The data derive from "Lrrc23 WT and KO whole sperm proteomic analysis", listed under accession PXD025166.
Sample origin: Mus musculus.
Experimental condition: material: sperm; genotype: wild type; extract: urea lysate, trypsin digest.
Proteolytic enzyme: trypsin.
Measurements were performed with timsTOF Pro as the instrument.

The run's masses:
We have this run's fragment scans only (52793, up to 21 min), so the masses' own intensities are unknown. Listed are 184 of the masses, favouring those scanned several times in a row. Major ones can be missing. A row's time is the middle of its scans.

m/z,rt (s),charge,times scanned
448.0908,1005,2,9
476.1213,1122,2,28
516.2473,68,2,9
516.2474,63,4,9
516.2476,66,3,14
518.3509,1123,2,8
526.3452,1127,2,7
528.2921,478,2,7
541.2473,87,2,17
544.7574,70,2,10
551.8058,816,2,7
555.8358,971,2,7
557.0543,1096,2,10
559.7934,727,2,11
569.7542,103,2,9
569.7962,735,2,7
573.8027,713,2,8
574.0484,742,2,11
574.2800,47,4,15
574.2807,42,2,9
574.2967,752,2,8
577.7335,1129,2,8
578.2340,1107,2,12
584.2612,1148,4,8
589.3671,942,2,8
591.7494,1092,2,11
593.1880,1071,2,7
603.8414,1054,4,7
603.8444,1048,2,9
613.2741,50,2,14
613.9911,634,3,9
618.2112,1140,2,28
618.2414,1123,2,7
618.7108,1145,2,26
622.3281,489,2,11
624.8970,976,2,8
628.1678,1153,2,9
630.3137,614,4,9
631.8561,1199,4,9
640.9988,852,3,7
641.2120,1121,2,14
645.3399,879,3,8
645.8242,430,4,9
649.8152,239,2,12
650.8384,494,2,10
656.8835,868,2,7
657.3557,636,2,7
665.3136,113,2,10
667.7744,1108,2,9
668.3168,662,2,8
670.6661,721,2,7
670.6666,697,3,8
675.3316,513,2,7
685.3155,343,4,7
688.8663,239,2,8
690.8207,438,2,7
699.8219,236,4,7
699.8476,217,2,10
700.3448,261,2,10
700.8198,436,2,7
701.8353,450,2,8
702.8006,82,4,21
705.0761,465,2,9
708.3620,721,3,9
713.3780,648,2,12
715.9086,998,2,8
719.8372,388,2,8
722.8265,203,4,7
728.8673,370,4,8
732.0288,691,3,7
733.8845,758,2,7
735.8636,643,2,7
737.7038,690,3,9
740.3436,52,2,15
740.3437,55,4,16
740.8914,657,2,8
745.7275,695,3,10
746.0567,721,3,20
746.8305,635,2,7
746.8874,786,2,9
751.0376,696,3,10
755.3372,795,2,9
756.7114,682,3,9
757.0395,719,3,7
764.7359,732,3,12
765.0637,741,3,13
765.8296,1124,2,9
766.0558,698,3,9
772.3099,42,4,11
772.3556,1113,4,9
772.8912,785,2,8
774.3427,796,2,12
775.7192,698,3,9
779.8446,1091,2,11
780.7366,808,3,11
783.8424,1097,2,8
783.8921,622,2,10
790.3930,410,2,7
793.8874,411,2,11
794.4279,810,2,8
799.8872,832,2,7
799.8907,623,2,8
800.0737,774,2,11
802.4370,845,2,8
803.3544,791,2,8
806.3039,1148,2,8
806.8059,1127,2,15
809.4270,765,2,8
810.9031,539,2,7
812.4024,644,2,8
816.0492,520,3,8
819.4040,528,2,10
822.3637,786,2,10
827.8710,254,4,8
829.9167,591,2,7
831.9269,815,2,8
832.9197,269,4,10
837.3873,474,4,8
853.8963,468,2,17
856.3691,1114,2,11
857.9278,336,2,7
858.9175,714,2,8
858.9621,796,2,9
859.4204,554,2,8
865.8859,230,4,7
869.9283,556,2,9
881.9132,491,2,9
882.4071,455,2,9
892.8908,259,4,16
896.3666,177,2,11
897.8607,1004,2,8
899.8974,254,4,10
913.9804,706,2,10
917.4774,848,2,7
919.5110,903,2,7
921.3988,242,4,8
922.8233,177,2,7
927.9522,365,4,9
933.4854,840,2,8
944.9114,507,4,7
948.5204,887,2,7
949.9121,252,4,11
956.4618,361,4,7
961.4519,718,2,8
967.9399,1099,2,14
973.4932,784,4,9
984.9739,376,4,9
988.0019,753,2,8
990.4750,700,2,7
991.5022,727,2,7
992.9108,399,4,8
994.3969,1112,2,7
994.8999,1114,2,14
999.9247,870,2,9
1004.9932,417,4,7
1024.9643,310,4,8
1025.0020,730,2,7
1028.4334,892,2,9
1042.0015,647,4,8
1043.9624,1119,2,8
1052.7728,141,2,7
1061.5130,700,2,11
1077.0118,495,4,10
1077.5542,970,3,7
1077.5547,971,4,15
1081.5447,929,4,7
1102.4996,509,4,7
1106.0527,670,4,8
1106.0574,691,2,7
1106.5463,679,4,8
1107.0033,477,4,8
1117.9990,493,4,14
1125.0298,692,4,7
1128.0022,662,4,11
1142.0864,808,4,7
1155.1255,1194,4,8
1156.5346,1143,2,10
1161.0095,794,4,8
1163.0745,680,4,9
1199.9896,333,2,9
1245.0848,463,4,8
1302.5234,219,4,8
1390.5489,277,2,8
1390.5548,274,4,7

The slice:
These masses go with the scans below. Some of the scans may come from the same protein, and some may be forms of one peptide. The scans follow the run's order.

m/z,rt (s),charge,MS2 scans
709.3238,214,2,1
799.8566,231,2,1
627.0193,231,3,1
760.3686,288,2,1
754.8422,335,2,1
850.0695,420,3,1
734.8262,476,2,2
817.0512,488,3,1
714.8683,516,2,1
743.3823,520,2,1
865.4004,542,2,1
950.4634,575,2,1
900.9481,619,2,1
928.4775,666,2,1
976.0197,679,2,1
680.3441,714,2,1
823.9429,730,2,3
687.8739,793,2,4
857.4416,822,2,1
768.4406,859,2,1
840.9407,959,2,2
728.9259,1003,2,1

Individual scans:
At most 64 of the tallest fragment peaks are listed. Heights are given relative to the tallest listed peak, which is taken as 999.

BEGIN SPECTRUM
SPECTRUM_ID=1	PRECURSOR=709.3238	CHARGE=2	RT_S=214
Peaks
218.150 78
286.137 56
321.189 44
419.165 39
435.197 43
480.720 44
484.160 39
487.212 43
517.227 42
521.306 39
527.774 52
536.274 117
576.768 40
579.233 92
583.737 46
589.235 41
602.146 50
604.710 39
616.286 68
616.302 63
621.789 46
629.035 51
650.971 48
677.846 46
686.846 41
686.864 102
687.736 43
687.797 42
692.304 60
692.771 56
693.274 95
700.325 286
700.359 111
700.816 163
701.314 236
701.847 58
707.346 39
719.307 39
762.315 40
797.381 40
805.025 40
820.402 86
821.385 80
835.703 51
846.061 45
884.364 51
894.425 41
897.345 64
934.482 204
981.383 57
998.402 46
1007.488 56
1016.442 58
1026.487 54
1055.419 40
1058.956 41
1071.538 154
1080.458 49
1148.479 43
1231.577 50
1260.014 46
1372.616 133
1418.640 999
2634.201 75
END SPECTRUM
Fragment ions:
707.346: y7
821.385: y8 +N
934.482: y9 +L
1071.538: y10 +H
536.274: y10++
1231.577: y11 +C[Carbamidomethyl]
616.286: y11++
484.160: b3 +[Carbamidomethyl]-EC[Carbamidomethyl]H
897.345: b7
998.402: b8 +T
579.233: b4-H2O
693.274: b5-H2O
981.383: b8-NH3
1080.458: b9-NH3
583.737: b10-H2O++
700.325: prec-H2O++
700.816: prec-NH3++
701.314: prec-NH3++ M+1
Best match: [Carbamidomethyl]-EC[Carbamidomethyl]HLNADTVSSK, probability 0.80; alternatively E[Carbamidomethyl]C[Carbamidomethyl]HLNADTVSSK, probability 0.10
Positional isomers that this scan does not fully resolve.
Protein: AP-2 complex subunit beta (Ap2b1, Q9DBG3)

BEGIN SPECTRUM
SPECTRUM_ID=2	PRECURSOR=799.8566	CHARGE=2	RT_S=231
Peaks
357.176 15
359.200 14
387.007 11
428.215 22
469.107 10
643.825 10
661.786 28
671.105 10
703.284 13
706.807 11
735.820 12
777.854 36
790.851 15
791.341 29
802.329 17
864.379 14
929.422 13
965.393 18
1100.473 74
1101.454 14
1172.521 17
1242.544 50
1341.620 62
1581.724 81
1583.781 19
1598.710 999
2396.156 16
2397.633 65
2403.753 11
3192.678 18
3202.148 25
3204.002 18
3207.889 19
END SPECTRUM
Fragment ions:
1100.473: y10
1242.544: y12 +AA
1341.620: y13 +V
735.820: y14++ +E
357.176: b3 +[Carbamidomethyl]-AEV
428.215: b4 +A
790.851: prec-H2O++
791.341: prec-NH3++
1598.710: prec
Best match: [Carbamidomethyl]-AEVAAGDHPTDAEMK, probability 0.35
Protein: Peptidyl-prolyl cis-trans isomerase FKBP4 (Fkbp4, P30416), if the peptide is right

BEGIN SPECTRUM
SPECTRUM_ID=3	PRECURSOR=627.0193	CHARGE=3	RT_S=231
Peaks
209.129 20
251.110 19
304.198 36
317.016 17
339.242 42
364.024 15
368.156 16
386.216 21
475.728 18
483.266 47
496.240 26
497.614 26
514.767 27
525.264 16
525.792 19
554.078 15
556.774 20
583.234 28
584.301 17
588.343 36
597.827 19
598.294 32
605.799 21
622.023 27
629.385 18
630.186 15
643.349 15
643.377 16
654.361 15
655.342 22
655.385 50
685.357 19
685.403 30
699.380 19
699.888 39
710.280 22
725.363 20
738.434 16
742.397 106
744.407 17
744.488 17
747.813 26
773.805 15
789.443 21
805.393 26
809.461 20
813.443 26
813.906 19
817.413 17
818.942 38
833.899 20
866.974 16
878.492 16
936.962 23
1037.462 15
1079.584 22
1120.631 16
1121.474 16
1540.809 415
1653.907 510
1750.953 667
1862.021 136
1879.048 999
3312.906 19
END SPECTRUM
Fragment ions:
588.343: y5
685.403: y6 +P
1540.809: y15
1653.907: y16 +L
1750.953: y17 +P
339.242: b3 +KPL
742.397: b8
813.443: b9 +A
597.827: b12++ +PQR
738.434: b15++ +PIA
386.216: y3-H2O
1120.631: y10-NH3
818.942: y16-NH3++
866.974: y17-H2O++
209.129: b2-NH3
1879.048: prec
Best match: KPLGSSTAAPQRPIATQR, probability 0.90
Protein: Microtubule-associated protein RP/EB family member 1 (Mapre1, Q61166)

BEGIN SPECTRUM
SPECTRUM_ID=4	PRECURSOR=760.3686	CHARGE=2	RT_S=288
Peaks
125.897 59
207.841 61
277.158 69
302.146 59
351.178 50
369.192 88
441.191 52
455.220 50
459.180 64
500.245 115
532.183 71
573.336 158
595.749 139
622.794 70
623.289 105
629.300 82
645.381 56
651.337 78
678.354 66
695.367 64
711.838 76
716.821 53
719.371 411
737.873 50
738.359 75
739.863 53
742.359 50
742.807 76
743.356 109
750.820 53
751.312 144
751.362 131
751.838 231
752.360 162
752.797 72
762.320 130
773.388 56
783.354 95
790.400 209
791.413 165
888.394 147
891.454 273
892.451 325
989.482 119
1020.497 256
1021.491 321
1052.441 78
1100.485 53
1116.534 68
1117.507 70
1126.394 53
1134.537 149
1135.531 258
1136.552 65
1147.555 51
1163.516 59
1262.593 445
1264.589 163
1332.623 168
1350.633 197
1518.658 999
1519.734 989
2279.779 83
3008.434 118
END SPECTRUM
Fragment ions:
719.371: y6
790.400: y7 +A
891.454: y8 +T
1020.497: y9 +E
1134.537: y10 +N
1262.593: y11 +Q
500.245: b4
629.300: b5 +E
888.394: b8 +TAS
351.178: y6-H2O++
773.388: y7-NH3
1116.534: y10-H2O
1117.507: y10-NH3
622.794: y11-H2O++
623.289: y11-NH3++
1332.623: y12-NH3
783.354: b7-H2O
751.362: prec-H2O++
1519.734: prec
459.180: int. SQNE
Best match: [Carbamidomethyl]-ISQNETASNELTR, probability 0.70
Protein: Piwi-like protein 2 (Piwil2, Q8CDG1), if the peptide is right

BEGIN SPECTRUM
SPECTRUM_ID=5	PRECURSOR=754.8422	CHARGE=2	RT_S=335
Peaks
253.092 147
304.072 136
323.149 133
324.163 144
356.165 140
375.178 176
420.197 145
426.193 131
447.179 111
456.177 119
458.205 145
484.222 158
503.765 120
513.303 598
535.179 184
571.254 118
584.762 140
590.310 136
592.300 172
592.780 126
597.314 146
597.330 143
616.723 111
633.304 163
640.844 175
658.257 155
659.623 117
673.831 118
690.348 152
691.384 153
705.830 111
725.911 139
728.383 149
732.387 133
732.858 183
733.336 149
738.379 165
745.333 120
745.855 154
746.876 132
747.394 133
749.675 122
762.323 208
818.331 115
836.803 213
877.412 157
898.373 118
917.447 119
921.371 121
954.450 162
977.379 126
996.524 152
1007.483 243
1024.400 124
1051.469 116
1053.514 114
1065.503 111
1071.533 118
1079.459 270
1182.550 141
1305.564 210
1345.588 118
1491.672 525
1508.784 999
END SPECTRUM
Fragment ions:
954.450: y7
1053.514: y8 +V
1182.550: y9 +E
456.177: b3 +YYE
1079.459: b8
1051.469: a8
Best match: YYEVNHC[Carbamidomethyl]LPE[Carbamidomethyl]K, probability 0.30
Protein: Piwi-like protein 2 (Piwil2, Q8CDG1), if the peptide is right

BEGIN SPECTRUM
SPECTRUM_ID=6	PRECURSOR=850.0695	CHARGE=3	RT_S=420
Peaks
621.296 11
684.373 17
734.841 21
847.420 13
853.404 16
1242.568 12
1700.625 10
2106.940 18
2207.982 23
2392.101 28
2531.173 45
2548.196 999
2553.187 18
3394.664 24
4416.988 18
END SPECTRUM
Fragment ions:
684.373: y8
847.420: y9 +Y
2106.940: y19
2392.101: y22 +GEV
621.296: b10++
2207.982: b20
2548.196: prec
Best match: [Carbamidomethyl]-VGEVC[Carbamidomethyl]HITC[Carbamidomethyl]KPEYAYGAAGSPPK, probability 0.25; alternatively VGEVC[Carbamidomethyl]H[Carbamidomethyl]ITC[Carbamidomethyl]KPEYAYGAAGSPPK, probability 0.05
Positional isomers that this scan does not fully resolve.
Protein: Peptidyl-prolyl cis-trans isomerase FKBP4 (Fkbp4, P30416), if the peptide is right

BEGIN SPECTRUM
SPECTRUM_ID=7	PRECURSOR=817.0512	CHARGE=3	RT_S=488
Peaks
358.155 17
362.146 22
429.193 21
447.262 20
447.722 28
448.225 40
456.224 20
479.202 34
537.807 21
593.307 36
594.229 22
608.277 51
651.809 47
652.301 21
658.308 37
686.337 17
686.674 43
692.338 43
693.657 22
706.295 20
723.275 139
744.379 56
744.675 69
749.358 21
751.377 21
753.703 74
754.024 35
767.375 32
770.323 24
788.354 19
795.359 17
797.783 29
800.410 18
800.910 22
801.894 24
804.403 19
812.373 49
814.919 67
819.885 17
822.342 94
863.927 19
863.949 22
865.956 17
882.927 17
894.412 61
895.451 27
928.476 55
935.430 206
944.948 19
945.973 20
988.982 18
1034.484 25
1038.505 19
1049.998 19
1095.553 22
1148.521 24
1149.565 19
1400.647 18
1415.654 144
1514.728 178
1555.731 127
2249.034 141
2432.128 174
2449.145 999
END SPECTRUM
Fragment ions:
479.202: y4
594.229: y5 +D
723.275: y6 +E
362.146: y6++
822.342: y7 +V
935.430: y8 +L
1034.484: y9 +V
1148.521: y10 +N
1555.731: y13 +PFY
2249.034: y19
447.722: b8++
1415.654: b12
1514.728: b13 +V
863.949: b15++ +LV
928.476: b16++ +E
749.358: b13-NH3++
2449.145: prec
Best match: SLPHGHHQPFYNVLVEDGSC[Carbamidomethyl]R, probability 0.90
Protein: F-box only protein 21 (Fbxo21, Q8VDH1)

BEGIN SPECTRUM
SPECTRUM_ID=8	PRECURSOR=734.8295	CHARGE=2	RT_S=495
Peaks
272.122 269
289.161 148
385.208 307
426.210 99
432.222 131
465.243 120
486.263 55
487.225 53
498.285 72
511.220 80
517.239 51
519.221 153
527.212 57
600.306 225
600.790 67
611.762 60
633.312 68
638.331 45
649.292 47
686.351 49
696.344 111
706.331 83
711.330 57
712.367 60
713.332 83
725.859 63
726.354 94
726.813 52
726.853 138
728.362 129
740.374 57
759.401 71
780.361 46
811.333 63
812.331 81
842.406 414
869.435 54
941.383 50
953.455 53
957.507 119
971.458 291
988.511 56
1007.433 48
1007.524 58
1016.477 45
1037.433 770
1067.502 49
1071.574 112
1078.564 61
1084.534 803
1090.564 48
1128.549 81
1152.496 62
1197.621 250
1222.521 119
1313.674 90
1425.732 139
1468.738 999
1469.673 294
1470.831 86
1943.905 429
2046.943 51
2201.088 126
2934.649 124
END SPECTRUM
Fragment ions: no assignments
Best match: not identified

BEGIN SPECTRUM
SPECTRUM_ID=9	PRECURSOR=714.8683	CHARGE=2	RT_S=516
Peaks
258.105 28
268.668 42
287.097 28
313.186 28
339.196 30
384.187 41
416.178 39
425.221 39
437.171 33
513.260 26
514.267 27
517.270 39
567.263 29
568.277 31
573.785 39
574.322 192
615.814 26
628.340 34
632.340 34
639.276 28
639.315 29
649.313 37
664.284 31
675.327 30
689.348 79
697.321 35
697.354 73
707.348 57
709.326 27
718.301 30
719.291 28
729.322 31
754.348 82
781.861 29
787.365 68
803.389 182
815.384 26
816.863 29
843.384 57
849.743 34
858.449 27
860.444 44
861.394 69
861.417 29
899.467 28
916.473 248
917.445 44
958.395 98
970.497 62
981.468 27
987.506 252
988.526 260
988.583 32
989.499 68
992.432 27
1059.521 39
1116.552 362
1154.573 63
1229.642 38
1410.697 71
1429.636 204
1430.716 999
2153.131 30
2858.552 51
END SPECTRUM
Fragment ions:
574.322: y5
689.348: y6 +D
803.389: y7 +N
916.473: y8 +L
987.506: y9 +A
1116.552: y10 +E
1229.642: y11 +I
313.186: b4
513.260: b6 +EA
1154.573: b12
970.497: y9-NH3
287.097: int. NDG
Best match: GAAIEALNDGELQK, probability 0.99
Protein: Hsc70-interacting protein (St13, Q99L47)

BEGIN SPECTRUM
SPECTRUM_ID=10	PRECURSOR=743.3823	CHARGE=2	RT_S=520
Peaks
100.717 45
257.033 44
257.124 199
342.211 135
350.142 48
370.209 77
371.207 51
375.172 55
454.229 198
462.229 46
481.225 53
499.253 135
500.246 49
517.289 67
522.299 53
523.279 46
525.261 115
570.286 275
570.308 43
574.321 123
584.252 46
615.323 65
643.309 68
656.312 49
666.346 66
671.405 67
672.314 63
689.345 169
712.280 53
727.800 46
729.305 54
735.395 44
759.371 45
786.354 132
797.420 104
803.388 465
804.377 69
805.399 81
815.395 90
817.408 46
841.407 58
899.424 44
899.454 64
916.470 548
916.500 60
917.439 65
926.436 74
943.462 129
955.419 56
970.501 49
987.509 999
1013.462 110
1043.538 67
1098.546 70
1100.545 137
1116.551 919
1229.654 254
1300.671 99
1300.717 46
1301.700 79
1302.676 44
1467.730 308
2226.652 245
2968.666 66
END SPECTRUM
Compared with scan 9, the neutral mass is about 57.03 Da heavier. The peaks in common include scan 9's y5, y6, y7, y8, y9 and y10. Shifted by that mass: scan 9's b4 to 370.209, b6 to 570.286.
Fragment ions:
574.321: y5
689.345: y6 +D
803.388: y7 +N
916.470: y8 +L
987.509: y9 +A
1116.551: y10 +E
615.323: y11++ +I
1300.671: y12 +A
257.124: b3 +[Carbamidomethyl]-GAA
370.209: b4 +I
499.253: b5 +E
570.286: b6 +A
797.420: b8 +LN
672.314: y6-NH3
786.354: y7-NH3
899.454: y8-NH3
1098.546: y10-H2O
342.211: a4
Best match: [Carbamidomethyl]-GAAIEALNDGELQK, probability 0.70
Protein: Hsc70-interacting protein (St13, Q99L47), if the peptide is right

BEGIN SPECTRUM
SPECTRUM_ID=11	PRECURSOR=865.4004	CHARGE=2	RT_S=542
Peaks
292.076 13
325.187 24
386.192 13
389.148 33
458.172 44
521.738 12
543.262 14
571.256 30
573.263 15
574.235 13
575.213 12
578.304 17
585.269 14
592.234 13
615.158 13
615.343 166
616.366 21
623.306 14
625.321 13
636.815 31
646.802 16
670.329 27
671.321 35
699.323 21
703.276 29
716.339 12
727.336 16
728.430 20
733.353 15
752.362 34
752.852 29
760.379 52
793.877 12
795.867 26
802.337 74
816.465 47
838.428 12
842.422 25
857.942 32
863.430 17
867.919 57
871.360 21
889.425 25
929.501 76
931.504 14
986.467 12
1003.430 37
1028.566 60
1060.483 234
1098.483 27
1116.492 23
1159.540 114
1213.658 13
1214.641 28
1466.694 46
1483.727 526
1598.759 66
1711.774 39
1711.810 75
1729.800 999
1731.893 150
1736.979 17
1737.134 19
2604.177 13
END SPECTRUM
Fragment ions:
623.306: y5
760.379: y6 +H
889.425: y7 +E
1060.483: y9 +GN
1159.540: y10 +V
636.815: y11++ +I
1483.727: y13 +PN
1598.759: y14 +D
458.172: b4
571.256: b5 +I
670.329: b6 +V
727.336: b7 +G
521.738: y9-H2O++
1466.694: y13-NH3
733.353: y13-H2O++
543.262: a5
1729.800: prec
325.187: int. PNI
Best match: MDPNIVGNEHYDVAR, probability 0.99
Protein: ATP synthase F(1) complex catalytic subunit beta, mitochondrial (Atp5f1b, P56480)

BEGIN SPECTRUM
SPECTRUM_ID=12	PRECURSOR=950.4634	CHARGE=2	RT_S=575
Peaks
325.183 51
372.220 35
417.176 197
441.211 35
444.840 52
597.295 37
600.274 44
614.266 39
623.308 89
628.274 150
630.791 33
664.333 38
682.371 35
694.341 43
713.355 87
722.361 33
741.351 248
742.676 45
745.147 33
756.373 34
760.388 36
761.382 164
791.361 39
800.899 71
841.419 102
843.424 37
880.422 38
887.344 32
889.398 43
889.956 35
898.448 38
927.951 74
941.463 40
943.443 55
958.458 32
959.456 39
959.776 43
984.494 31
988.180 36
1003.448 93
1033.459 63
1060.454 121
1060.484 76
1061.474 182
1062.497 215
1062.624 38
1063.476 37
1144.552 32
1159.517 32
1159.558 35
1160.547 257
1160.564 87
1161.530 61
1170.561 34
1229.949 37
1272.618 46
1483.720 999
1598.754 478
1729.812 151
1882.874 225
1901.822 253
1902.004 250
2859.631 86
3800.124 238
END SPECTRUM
Relative to scan 11, this peptide measures about 170.13 Da heavier. The peaks in common include that scan's y5, y6, y9, y10, y13 and y14.
Fragment ions:
623.308: y5
760.388: y6 +H
1003.448: y8 +NE
1060.484: y9 +G
1159.558: y10 +V
1272.618: y11 +I
1483.720: y13 +PN
1598.754: y14 +D
1729.812: y15 +M
417.176: b3 +[Carbamidomethyl]-IMD
628.274: b5 +PN
741.351: b6 +I
791.361: y14-NH3++
880.422: b8-NH3
630.791: b11-NH3++
600.274: a5
941.463: prec-H2O++
325.183: int. PNI
Best match: [Carbamidomethyl]-IMDPNIVGNEHYDVAR, probability 0.85
Protein: ATP synthase F(1) complex catalytic subunit beta, mitochondrial (Atp5f1b, P56480)

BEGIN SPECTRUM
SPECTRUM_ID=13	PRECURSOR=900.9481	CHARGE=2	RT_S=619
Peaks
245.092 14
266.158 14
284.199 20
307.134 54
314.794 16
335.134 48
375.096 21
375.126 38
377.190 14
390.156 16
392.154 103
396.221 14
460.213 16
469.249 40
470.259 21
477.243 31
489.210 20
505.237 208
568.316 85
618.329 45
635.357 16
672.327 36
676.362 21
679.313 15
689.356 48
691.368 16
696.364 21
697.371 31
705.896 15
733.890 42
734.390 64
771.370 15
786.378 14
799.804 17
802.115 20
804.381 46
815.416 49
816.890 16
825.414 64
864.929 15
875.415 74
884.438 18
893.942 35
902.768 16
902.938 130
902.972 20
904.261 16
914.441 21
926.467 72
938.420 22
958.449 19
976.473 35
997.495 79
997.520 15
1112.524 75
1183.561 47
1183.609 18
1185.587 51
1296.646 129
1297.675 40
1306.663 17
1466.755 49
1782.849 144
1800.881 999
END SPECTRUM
Fragment ions:
469.249: y4
568.316: y5 +V
825.414: y7 +EQ
926.467: y8 +T
997.495: y9 +A
1112.524: y10 +D
1183.561: y11 +A
1296.646: y12 +L
1466.755: y14 +GI
733.890: y14++
815.416: y15++ +Y
335.134: b2 +[Carbamidomethyl]-NY
392.154: b3 +G
505.237: b4 +I
618.329: b5 +L
689.356: b6 +A
804.381: b7 +D
875.415: b8 +A
976.473: b9 +T
266.158: y2-H2O
696.364: y13-H2O++
375.126: b3-NH3
672.327: b6-NH3
786.378: b7-H2O
958.449: b9-H2O
307.134: a2
477.243: a4
1800.881: prec
734.390: y14++ M+1
Best match: [Carbamidomethyl]-NYGILADATEQVGQHK, probability 0.90
Protein: Apoptosis inhibitor 5 (Api5, O35841)

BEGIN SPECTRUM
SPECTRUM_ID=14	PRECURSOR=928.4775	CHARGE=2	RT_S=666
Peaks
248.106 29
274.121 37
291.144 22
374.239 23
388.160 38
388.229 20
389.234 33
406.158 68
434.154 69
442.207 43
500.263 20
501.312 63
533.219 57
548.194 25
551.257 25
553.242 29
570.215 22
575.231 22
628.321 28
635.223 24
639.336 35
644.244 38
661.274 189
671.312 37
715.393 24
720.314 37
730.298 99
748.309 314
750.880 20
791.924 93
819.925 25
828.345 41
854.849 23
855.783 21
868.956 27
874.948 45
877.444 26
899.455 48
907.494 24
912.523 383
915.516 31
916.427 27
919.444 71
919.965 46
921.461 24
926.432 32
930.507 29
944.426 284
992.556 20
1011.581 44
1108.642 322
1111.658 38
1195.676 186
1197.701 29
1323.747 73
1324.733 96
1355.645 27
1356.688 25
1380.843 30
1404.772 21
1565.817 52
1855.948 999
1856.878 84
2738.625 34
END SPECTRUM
Fragment ions:
388.229: y3 +NVR
501.312: y4 +I
912.523: y8
1011.581: y9 +V
1108.642: y10 +P
1195.676: y11 +S
791.924: y14++ +C[Carbamidomethyl]VQ
274.121: b2 +LC[Carbamidomethyl]
434.154: b3 +C[Carbamidomethyl]
533.219: b4 +V
661.274: b5 +Q
748.309: b6 +S
944.426: b8 +PV
1355.645: b12
1565.817: y14-NH3
730.298: b6-H2O
406.158: a3
720.314: a6
919.965: prec-NH3++
1855.948: prec
548.194: int. C[Carbamidomethyl]C[Carbamidomethyl]VQ
Best match: LC[Carbamidomethyl]C[Carbamidomethyl]VQSPVPSQVINVR, probability 0.99
Protein: Piwi-like protein 2 (Piwil2, Q8CDG1)

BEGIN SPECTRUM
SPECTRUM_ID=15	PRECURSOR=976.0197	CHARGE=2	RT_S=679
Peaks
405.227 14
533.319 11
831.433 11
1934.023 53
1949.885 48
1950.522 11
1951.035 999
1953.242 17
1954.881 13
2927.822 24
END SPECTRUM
Fragment ions:
831.433: y8
405.227: b4
533.319: b5 +K
1951.035: prec
Best match: PGHLKPFETLLSQNQGGK, probability 0.60
Protein: Glutathione S-transferase P 1 (Gstp1, P19157) (or a close relative), if the peptide is right

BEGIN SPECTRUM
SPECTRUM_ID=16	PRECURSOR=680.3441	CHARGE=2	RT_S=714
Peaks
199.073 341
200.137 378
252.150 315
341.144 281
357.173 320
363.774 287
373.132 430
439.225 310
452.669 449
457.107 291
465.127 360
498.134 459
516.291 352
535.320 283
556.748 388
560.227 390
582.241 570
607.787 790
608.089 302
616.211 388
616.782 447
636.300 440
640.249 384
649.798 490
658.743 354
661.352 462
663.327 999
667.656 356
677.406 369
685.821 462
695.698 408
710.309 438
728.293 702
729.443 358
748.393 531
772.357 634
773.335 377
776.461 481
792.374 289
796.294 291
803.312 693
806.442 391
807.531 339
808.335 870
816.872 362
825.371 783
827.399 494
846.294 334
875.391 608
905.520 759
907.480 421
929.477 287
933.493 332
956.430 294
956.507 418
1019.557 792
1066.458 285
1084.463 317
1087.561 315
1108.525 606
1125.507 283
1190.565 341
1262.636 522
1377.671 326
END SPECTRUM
Fragment ions:
535.320: y4
776.461: y6 +LQ
905.520: y7 +E
1019.557: y8 +N
1262.636: y10 +NE
341.144: b3 +PNE
825.371: b7
808.335: b7-NH3
Best match: PNENELQFQIK, probability 0.98
Protein: AP-2 complex subunit beta (Ap2b1, Q9DBG3)

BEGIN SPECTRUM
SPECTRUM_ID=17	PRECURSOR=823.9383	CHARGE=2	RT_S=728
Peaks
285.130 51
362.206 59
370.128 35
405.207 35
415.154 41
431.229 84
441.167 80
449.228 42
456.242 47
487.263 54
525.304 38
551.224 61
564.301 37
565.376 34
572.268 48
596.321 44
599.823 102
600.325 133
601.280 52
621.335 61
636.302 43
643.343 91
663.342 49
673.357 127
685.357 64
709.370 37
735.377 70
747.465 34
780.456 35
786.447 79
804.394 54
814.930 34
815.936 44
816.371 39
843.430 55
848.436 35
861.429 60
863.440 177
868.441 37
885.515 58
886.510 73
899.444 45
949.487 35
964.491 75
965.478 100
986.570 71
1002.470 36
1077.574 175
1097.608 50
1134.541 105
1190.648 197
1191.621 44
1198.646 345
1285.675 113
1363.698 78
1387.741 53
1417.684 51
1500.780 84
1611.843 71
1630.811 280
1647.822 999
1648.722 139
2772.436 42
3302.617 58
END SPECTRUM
Fragment ions:
487.263: y5
673.357: y7 +SV
786.447: y8 +L
885.515: y9 +V
986.570: y10 +T
1198.646: y12 +PD
599.823: y12++
1285.675: y13 +S
643.343: y13++
362.206: b3 +FIT
861.429: b8
685.357: y14-NH3++
431.229: b4-H2O
843.430: b8-H2O
814.930: prec-H2O++
600.325: y12++ M+1
Best match: FITSPDTVLSVGSAPR, probability 0.90
Protein: Tectonic-2 (Tctn2, Q2MV57)

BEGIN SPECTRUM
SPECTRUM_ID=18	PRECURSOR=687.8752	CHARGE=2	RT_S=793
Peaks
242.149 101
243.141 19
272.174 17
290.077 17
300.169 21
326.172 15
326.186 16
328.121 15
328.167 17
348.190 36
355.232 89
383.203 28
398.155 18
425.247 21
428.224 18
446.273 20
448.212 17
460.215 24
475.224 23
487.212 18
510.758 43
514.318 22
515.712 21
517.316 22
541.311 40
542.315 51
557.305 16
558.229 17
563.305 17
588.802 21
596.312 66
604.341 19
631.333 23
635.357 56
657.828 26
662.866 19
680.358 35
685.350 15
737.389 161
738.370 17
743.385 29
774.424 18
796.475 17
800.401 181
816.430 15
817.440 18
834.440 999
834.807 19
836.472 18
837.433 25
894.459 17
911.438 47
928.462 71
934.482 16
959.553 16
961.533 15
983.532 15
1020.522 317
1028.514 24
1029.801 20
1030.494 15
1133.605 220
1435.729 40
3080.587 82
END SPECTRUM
Fragment ions:
446.273: y4
517.316: y5 +A
737.389: y7 +GY
834.440: y8 +P
1020.522: y9 +W
510.758: y9++
1133.605: y10 +I
631.333: y11++ +Q
242.149: b2 +LQ
355.232: b3 +I
541.311: b4 +W
816.430: y8-H2O
272.174: int. IW-CO
300.169: int. IW
428.224: int. QIW
460.215: int. PGYAA
Best match: LQIWPGYAASIR, probability 0.99
Protein: Piwi-like protein 2 (Piwil2, Q8CDG1)

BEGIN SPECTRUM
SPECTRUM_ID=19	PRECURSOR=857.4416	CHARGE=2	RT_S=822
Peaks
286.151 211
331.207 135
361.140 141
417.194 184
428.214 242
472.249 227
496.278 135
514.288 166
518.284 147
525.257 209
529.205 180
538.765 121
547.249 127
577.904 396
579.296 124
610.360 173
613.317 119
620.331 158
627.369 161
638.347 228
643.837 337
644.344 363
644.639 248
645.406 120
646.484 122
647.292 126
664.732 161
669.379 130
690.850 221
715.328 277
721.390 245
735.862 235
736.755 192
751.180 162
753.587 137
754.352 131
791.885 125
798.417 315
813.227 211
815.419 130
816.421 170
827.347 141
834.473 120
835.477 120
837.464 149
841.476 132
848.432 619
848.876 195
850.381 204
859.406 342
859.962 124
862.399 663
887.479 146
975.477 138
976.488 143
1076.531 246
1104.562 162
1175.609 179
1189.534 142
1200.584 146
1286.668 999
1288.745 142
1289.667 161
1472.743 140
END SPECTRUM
Fragment ions:
472.249: y4
715.328: y7 +GEG
862.399: y8 +F
975.477: y9 +L
1076.531: y10 +T
538.765: y10++
1286.668: y12 +PI
643.837: y12++
1472.743: y14 +GE
428.214: b4
525.257: b5 +P
638.347: b6 +I
286.151: y2-H2O
620.331: b6-H2O
721.390: b7-H2O
834.473: b8-H2O
848.432: prec-H2O++
644.344: y12++ M+1
835.477: b8-H2O M+1
976.488: y9 M+1
Best match: [Carbamidomethyl]-ALGEPITLFGEGPAER, probability 0.70
Protein: U4/U6 small nuclear ribonucleoprotein Prp4 (Prpf4, Q9DAW6), if the peptide is right

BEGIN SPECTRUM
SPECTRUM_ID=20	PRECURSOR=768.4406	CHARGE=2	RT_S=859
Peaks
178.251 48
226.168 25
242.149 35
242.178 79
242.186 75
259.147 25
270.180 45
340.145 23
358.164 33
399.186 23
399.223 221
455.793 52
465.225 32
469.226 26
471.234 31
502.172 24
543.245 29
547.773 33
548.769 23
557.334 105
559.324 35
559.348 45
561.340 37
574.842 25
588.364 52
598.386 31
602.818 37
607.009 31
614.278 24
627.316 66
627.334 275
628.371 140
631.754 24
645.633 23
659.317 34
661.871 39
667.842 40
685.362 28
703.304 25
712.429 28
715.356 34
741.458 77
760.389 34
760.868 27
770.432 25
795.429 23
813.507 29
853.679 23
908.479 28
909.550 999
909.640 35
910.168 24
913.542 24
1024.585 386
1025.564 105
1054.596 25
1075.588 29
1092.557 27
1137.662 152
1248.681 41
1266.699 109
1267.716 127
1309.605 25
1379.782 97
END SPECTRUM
Fragment ions:
909.550: y7
1137.662: y9 +DL
1266.699: y10 +E
1379.782: y11 +L
627.334: b5
1024.585: b8 +RLQ
1248.681: b10 +HS
242.149: int. LQ
358.164: int. LED
Best match: RLEDLRLQHSLR, probability 0.90
Protein: Outer dynein arm-docking complex subunit 3 (ODAD3, Q8BSN3)

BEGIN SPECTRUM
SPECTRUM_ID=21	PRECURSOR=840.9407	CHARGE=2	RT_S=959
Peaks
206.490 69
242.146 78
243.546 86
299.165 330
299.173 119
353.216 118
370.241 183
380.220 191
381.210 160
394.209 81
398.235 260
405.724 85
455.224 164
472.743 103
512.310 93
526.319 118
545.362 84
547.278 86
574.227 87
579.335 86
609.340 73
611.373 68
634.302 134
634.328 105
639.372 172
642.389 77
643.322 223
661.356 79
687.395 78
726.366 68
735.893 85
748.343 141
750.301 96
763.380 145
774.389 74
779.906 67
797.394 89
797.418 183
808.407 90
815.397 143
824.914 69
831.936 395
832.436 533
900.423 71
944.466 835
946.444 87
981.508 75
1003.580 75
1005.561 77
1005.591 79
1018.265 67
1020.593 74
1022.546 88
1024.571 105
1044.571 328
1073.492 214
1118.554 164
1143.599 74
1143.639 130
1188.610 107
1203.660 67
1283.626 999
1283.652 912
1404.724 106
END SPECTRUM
Fragment ions:
634.302: y5
748.343: y6 +N
944.466: y8 +PV
472.743: y8++
1073.492: y9 +E
1283.652: y11 +PL
242.146: b2 +QL
299.173: b3 +G
398.235: b4 +V
381.210: b4-NH3
831.936: prec-H2O++
832.436: prec-NH3++
Best match: QLGVPLEPVNFPSHF, probability 0.99
Protein: F-box only protein 21 (Fbxo21, Q8VDH1)

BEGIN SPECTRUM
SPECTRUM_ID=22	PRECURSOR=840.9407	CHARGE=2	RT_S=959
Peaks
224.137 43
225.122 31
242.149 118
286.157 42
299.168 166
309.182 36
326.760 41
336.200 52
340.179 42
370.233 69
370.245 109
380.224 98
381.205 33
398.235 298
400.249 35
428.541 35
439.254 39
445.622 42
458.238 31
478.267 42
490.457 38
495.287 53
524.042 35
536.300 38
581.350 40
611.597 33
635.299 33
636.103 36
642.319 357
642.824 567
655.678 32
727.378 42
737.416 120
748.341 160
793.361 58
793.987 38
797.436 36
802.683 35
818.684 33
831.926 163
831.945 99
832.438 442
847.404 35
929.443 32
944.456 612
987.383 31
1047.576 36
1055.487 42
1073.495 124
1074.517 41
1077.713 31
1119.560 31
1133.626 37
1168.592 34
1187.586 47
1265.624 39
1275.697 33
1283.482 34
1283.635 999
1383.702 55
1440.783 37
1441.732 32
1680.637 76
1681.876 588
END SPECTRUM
Same precursor as scan 21 and at about the same time. The peaks in common include scan 21's b2, b3, b4, y6, y8, y9 and y11.
Fragment ions:
748.341: y6
847.404: y7 +V
944.456: y8 +P
1073.495: y9 +E
1283.635: y11 +PL
642.319: y11++
242.149: b2 +QL
299.168: b3 +G
398.235: b4 +V
495.287: b5 +P
737.416: b7 +LE
1047.576: b10 +PVN
1055.487: y9-H2O
1265.624: y11-H2O
224.137: b2-H2O
225.122: b2-NH3
380.224: b4-H2O
381.205: b4-NH3
478.267: b5-NH3
370.245: a4
831.926: prec-H2O++
439.254: int. VPLE
458.238: int. PVNF
Best match: QLGVPLEPVNFPSHF, probability 0.99
Protein: F-box only protein 21 (Fbxo21, Q8VDH1)

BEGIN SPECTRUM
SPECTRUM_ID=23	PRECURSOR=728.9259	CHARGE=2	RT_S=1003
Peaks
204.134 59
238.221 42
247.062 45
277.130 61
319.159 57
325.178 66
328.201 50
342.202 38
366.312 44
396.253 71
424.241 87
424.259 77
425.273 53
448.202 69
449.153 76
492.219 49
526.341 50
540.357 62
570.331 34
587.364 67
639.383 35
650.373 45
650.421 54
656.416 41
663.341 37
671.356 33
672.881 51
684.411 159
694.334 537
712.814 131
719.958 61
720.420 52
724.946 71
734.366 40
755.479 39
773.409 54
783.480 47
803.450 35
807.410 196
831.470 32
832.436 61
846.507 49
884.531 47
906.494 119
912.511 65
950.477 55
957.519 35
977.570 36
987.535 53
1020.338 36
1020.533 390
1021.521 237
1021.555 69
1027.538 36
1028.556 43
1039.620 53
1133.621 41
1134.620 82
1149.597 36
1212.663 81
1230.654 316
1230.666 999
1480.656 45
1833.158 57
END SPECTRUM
Fragment ions:
204.134: y2 +GK
319.159: y3 +D
448.202: y4 +E
694.334: y6 +FV
906.494: y8 +VL
1020.533: y9 +N
1133.621: y10 +L
1230.666: y11 +P
650.421: b6
1212.663: y11-H2O
Best match: LIPLNVLFVEDGK, probability 0.99
Protein: AP-2 complex subunit beta (Ap2b1, Q9DBG3)

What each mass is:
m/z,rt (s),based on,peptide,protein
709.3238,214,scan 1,[Carbamidomethyl]-EC[Carbamidomethyl]HLNADTVSSK (site uncertain),Ap2b1
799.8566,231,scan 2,[Carbamidomethyl]-AEVAAGDHPTDAEMK (only a guess),"Fkbp4, if the peptide is right"
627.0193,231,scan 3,KPLGSSTAAPQRPIATQR,Mapre1
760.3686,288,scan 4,[Carbamidomethyl]-ISQNETASNELTR (uncertain),"Piwil2, if the peptide is right"
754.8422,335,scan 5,YYEVNHC[Carbamidomethyl]LPE[Carbamidomethyl]K (only a guess),"Piwil2, if the peptide is right"
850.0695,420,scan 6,[Carbamidomethyl]-VGEVC[Carbamidomethyl]HITC[Carbamidomethyl]KPEYAYGAAGSPPK (only a guess),"Fkbp4, if the peptide is right"
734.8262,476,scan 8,unknown,-
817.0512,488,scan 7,SLPHGHHQPFYNVLVEDGSC[Carbamidomethyl]R,Fbxo21
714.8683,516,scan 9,GAAIEALNDGELQK,St13
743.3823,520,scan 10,[Carbamidomethyl]-GAAIEALNDGELQK (uncertain),"St13, if the peptide is right"
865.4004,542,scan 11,MDPNIVGNEHYDVAR,Atp5f1b
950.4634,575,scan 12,[Carbamidomethyl]-IMDPNIVGNEHYDVAR,Atp5f1b
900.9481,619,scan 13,[Carbamidomethyl]-NYGILADATEQVGQHK,Api5
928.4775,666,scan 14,LC[Carbamidomethyl]C[Carbamidomethyl]VQSPVPSQVINVR,Piwil2
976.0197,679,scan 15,PGHLKPFETLLSQNQGGK (uncertain),"Gstp1 (or a close relative), if the peptide is right"
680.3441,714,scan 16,PNENELQFQIK,Ap2b1
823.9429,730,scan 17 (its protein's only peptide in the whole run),FITSPDTVLSVGSAPR,Tctn2 (rests on one peptide)
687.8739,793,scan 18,LQIWPGYAASIR,Piwil2
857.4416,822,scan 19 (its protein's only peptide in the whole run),[Carbamidomethyl]-ALGEPITLFGEGPAER (uncertain),"Prpf4, if the peptide is right (rests on one peptide)"
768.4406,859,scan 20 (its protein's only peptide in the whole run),RLEDLRLQHSLR,ODAD3 (rests on one peptide)
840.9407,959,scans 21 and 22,QLGVPLEPVNFPSHF,Fbxo21
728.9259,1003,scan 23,LIPLNVLFVEDGK,Ap2b1

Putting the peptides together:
- Scans 1, 16 and 23: 3 peptides of AP-2 complex subunit beta (Ap2b1, Q9DBG3). These scans cover residues 819-831 and 845-867 of its 937 residues.
- Scans 7, 21 and 22: 2 peptides of F-box only protein 21 (Fbxo21, Q8VDH1). These scans cover residues 314-328 and 541-561 of its 627 residues.
- Scans 11 and 12: 2 peptides of ATP synthase F(1) complex catalytic subunit beta, mitochondrial (Atp5f1b, P56480). These scans cover residues 407-422 of its 529 residues.
- Scans 14 and 18: 2 peptides of Piwi-like protein 2 (Piwil2, Q8CDG1). These scans cover residues 355-366 and 685-700 of its 971 residues. Scans 4 and 5 may belong here too.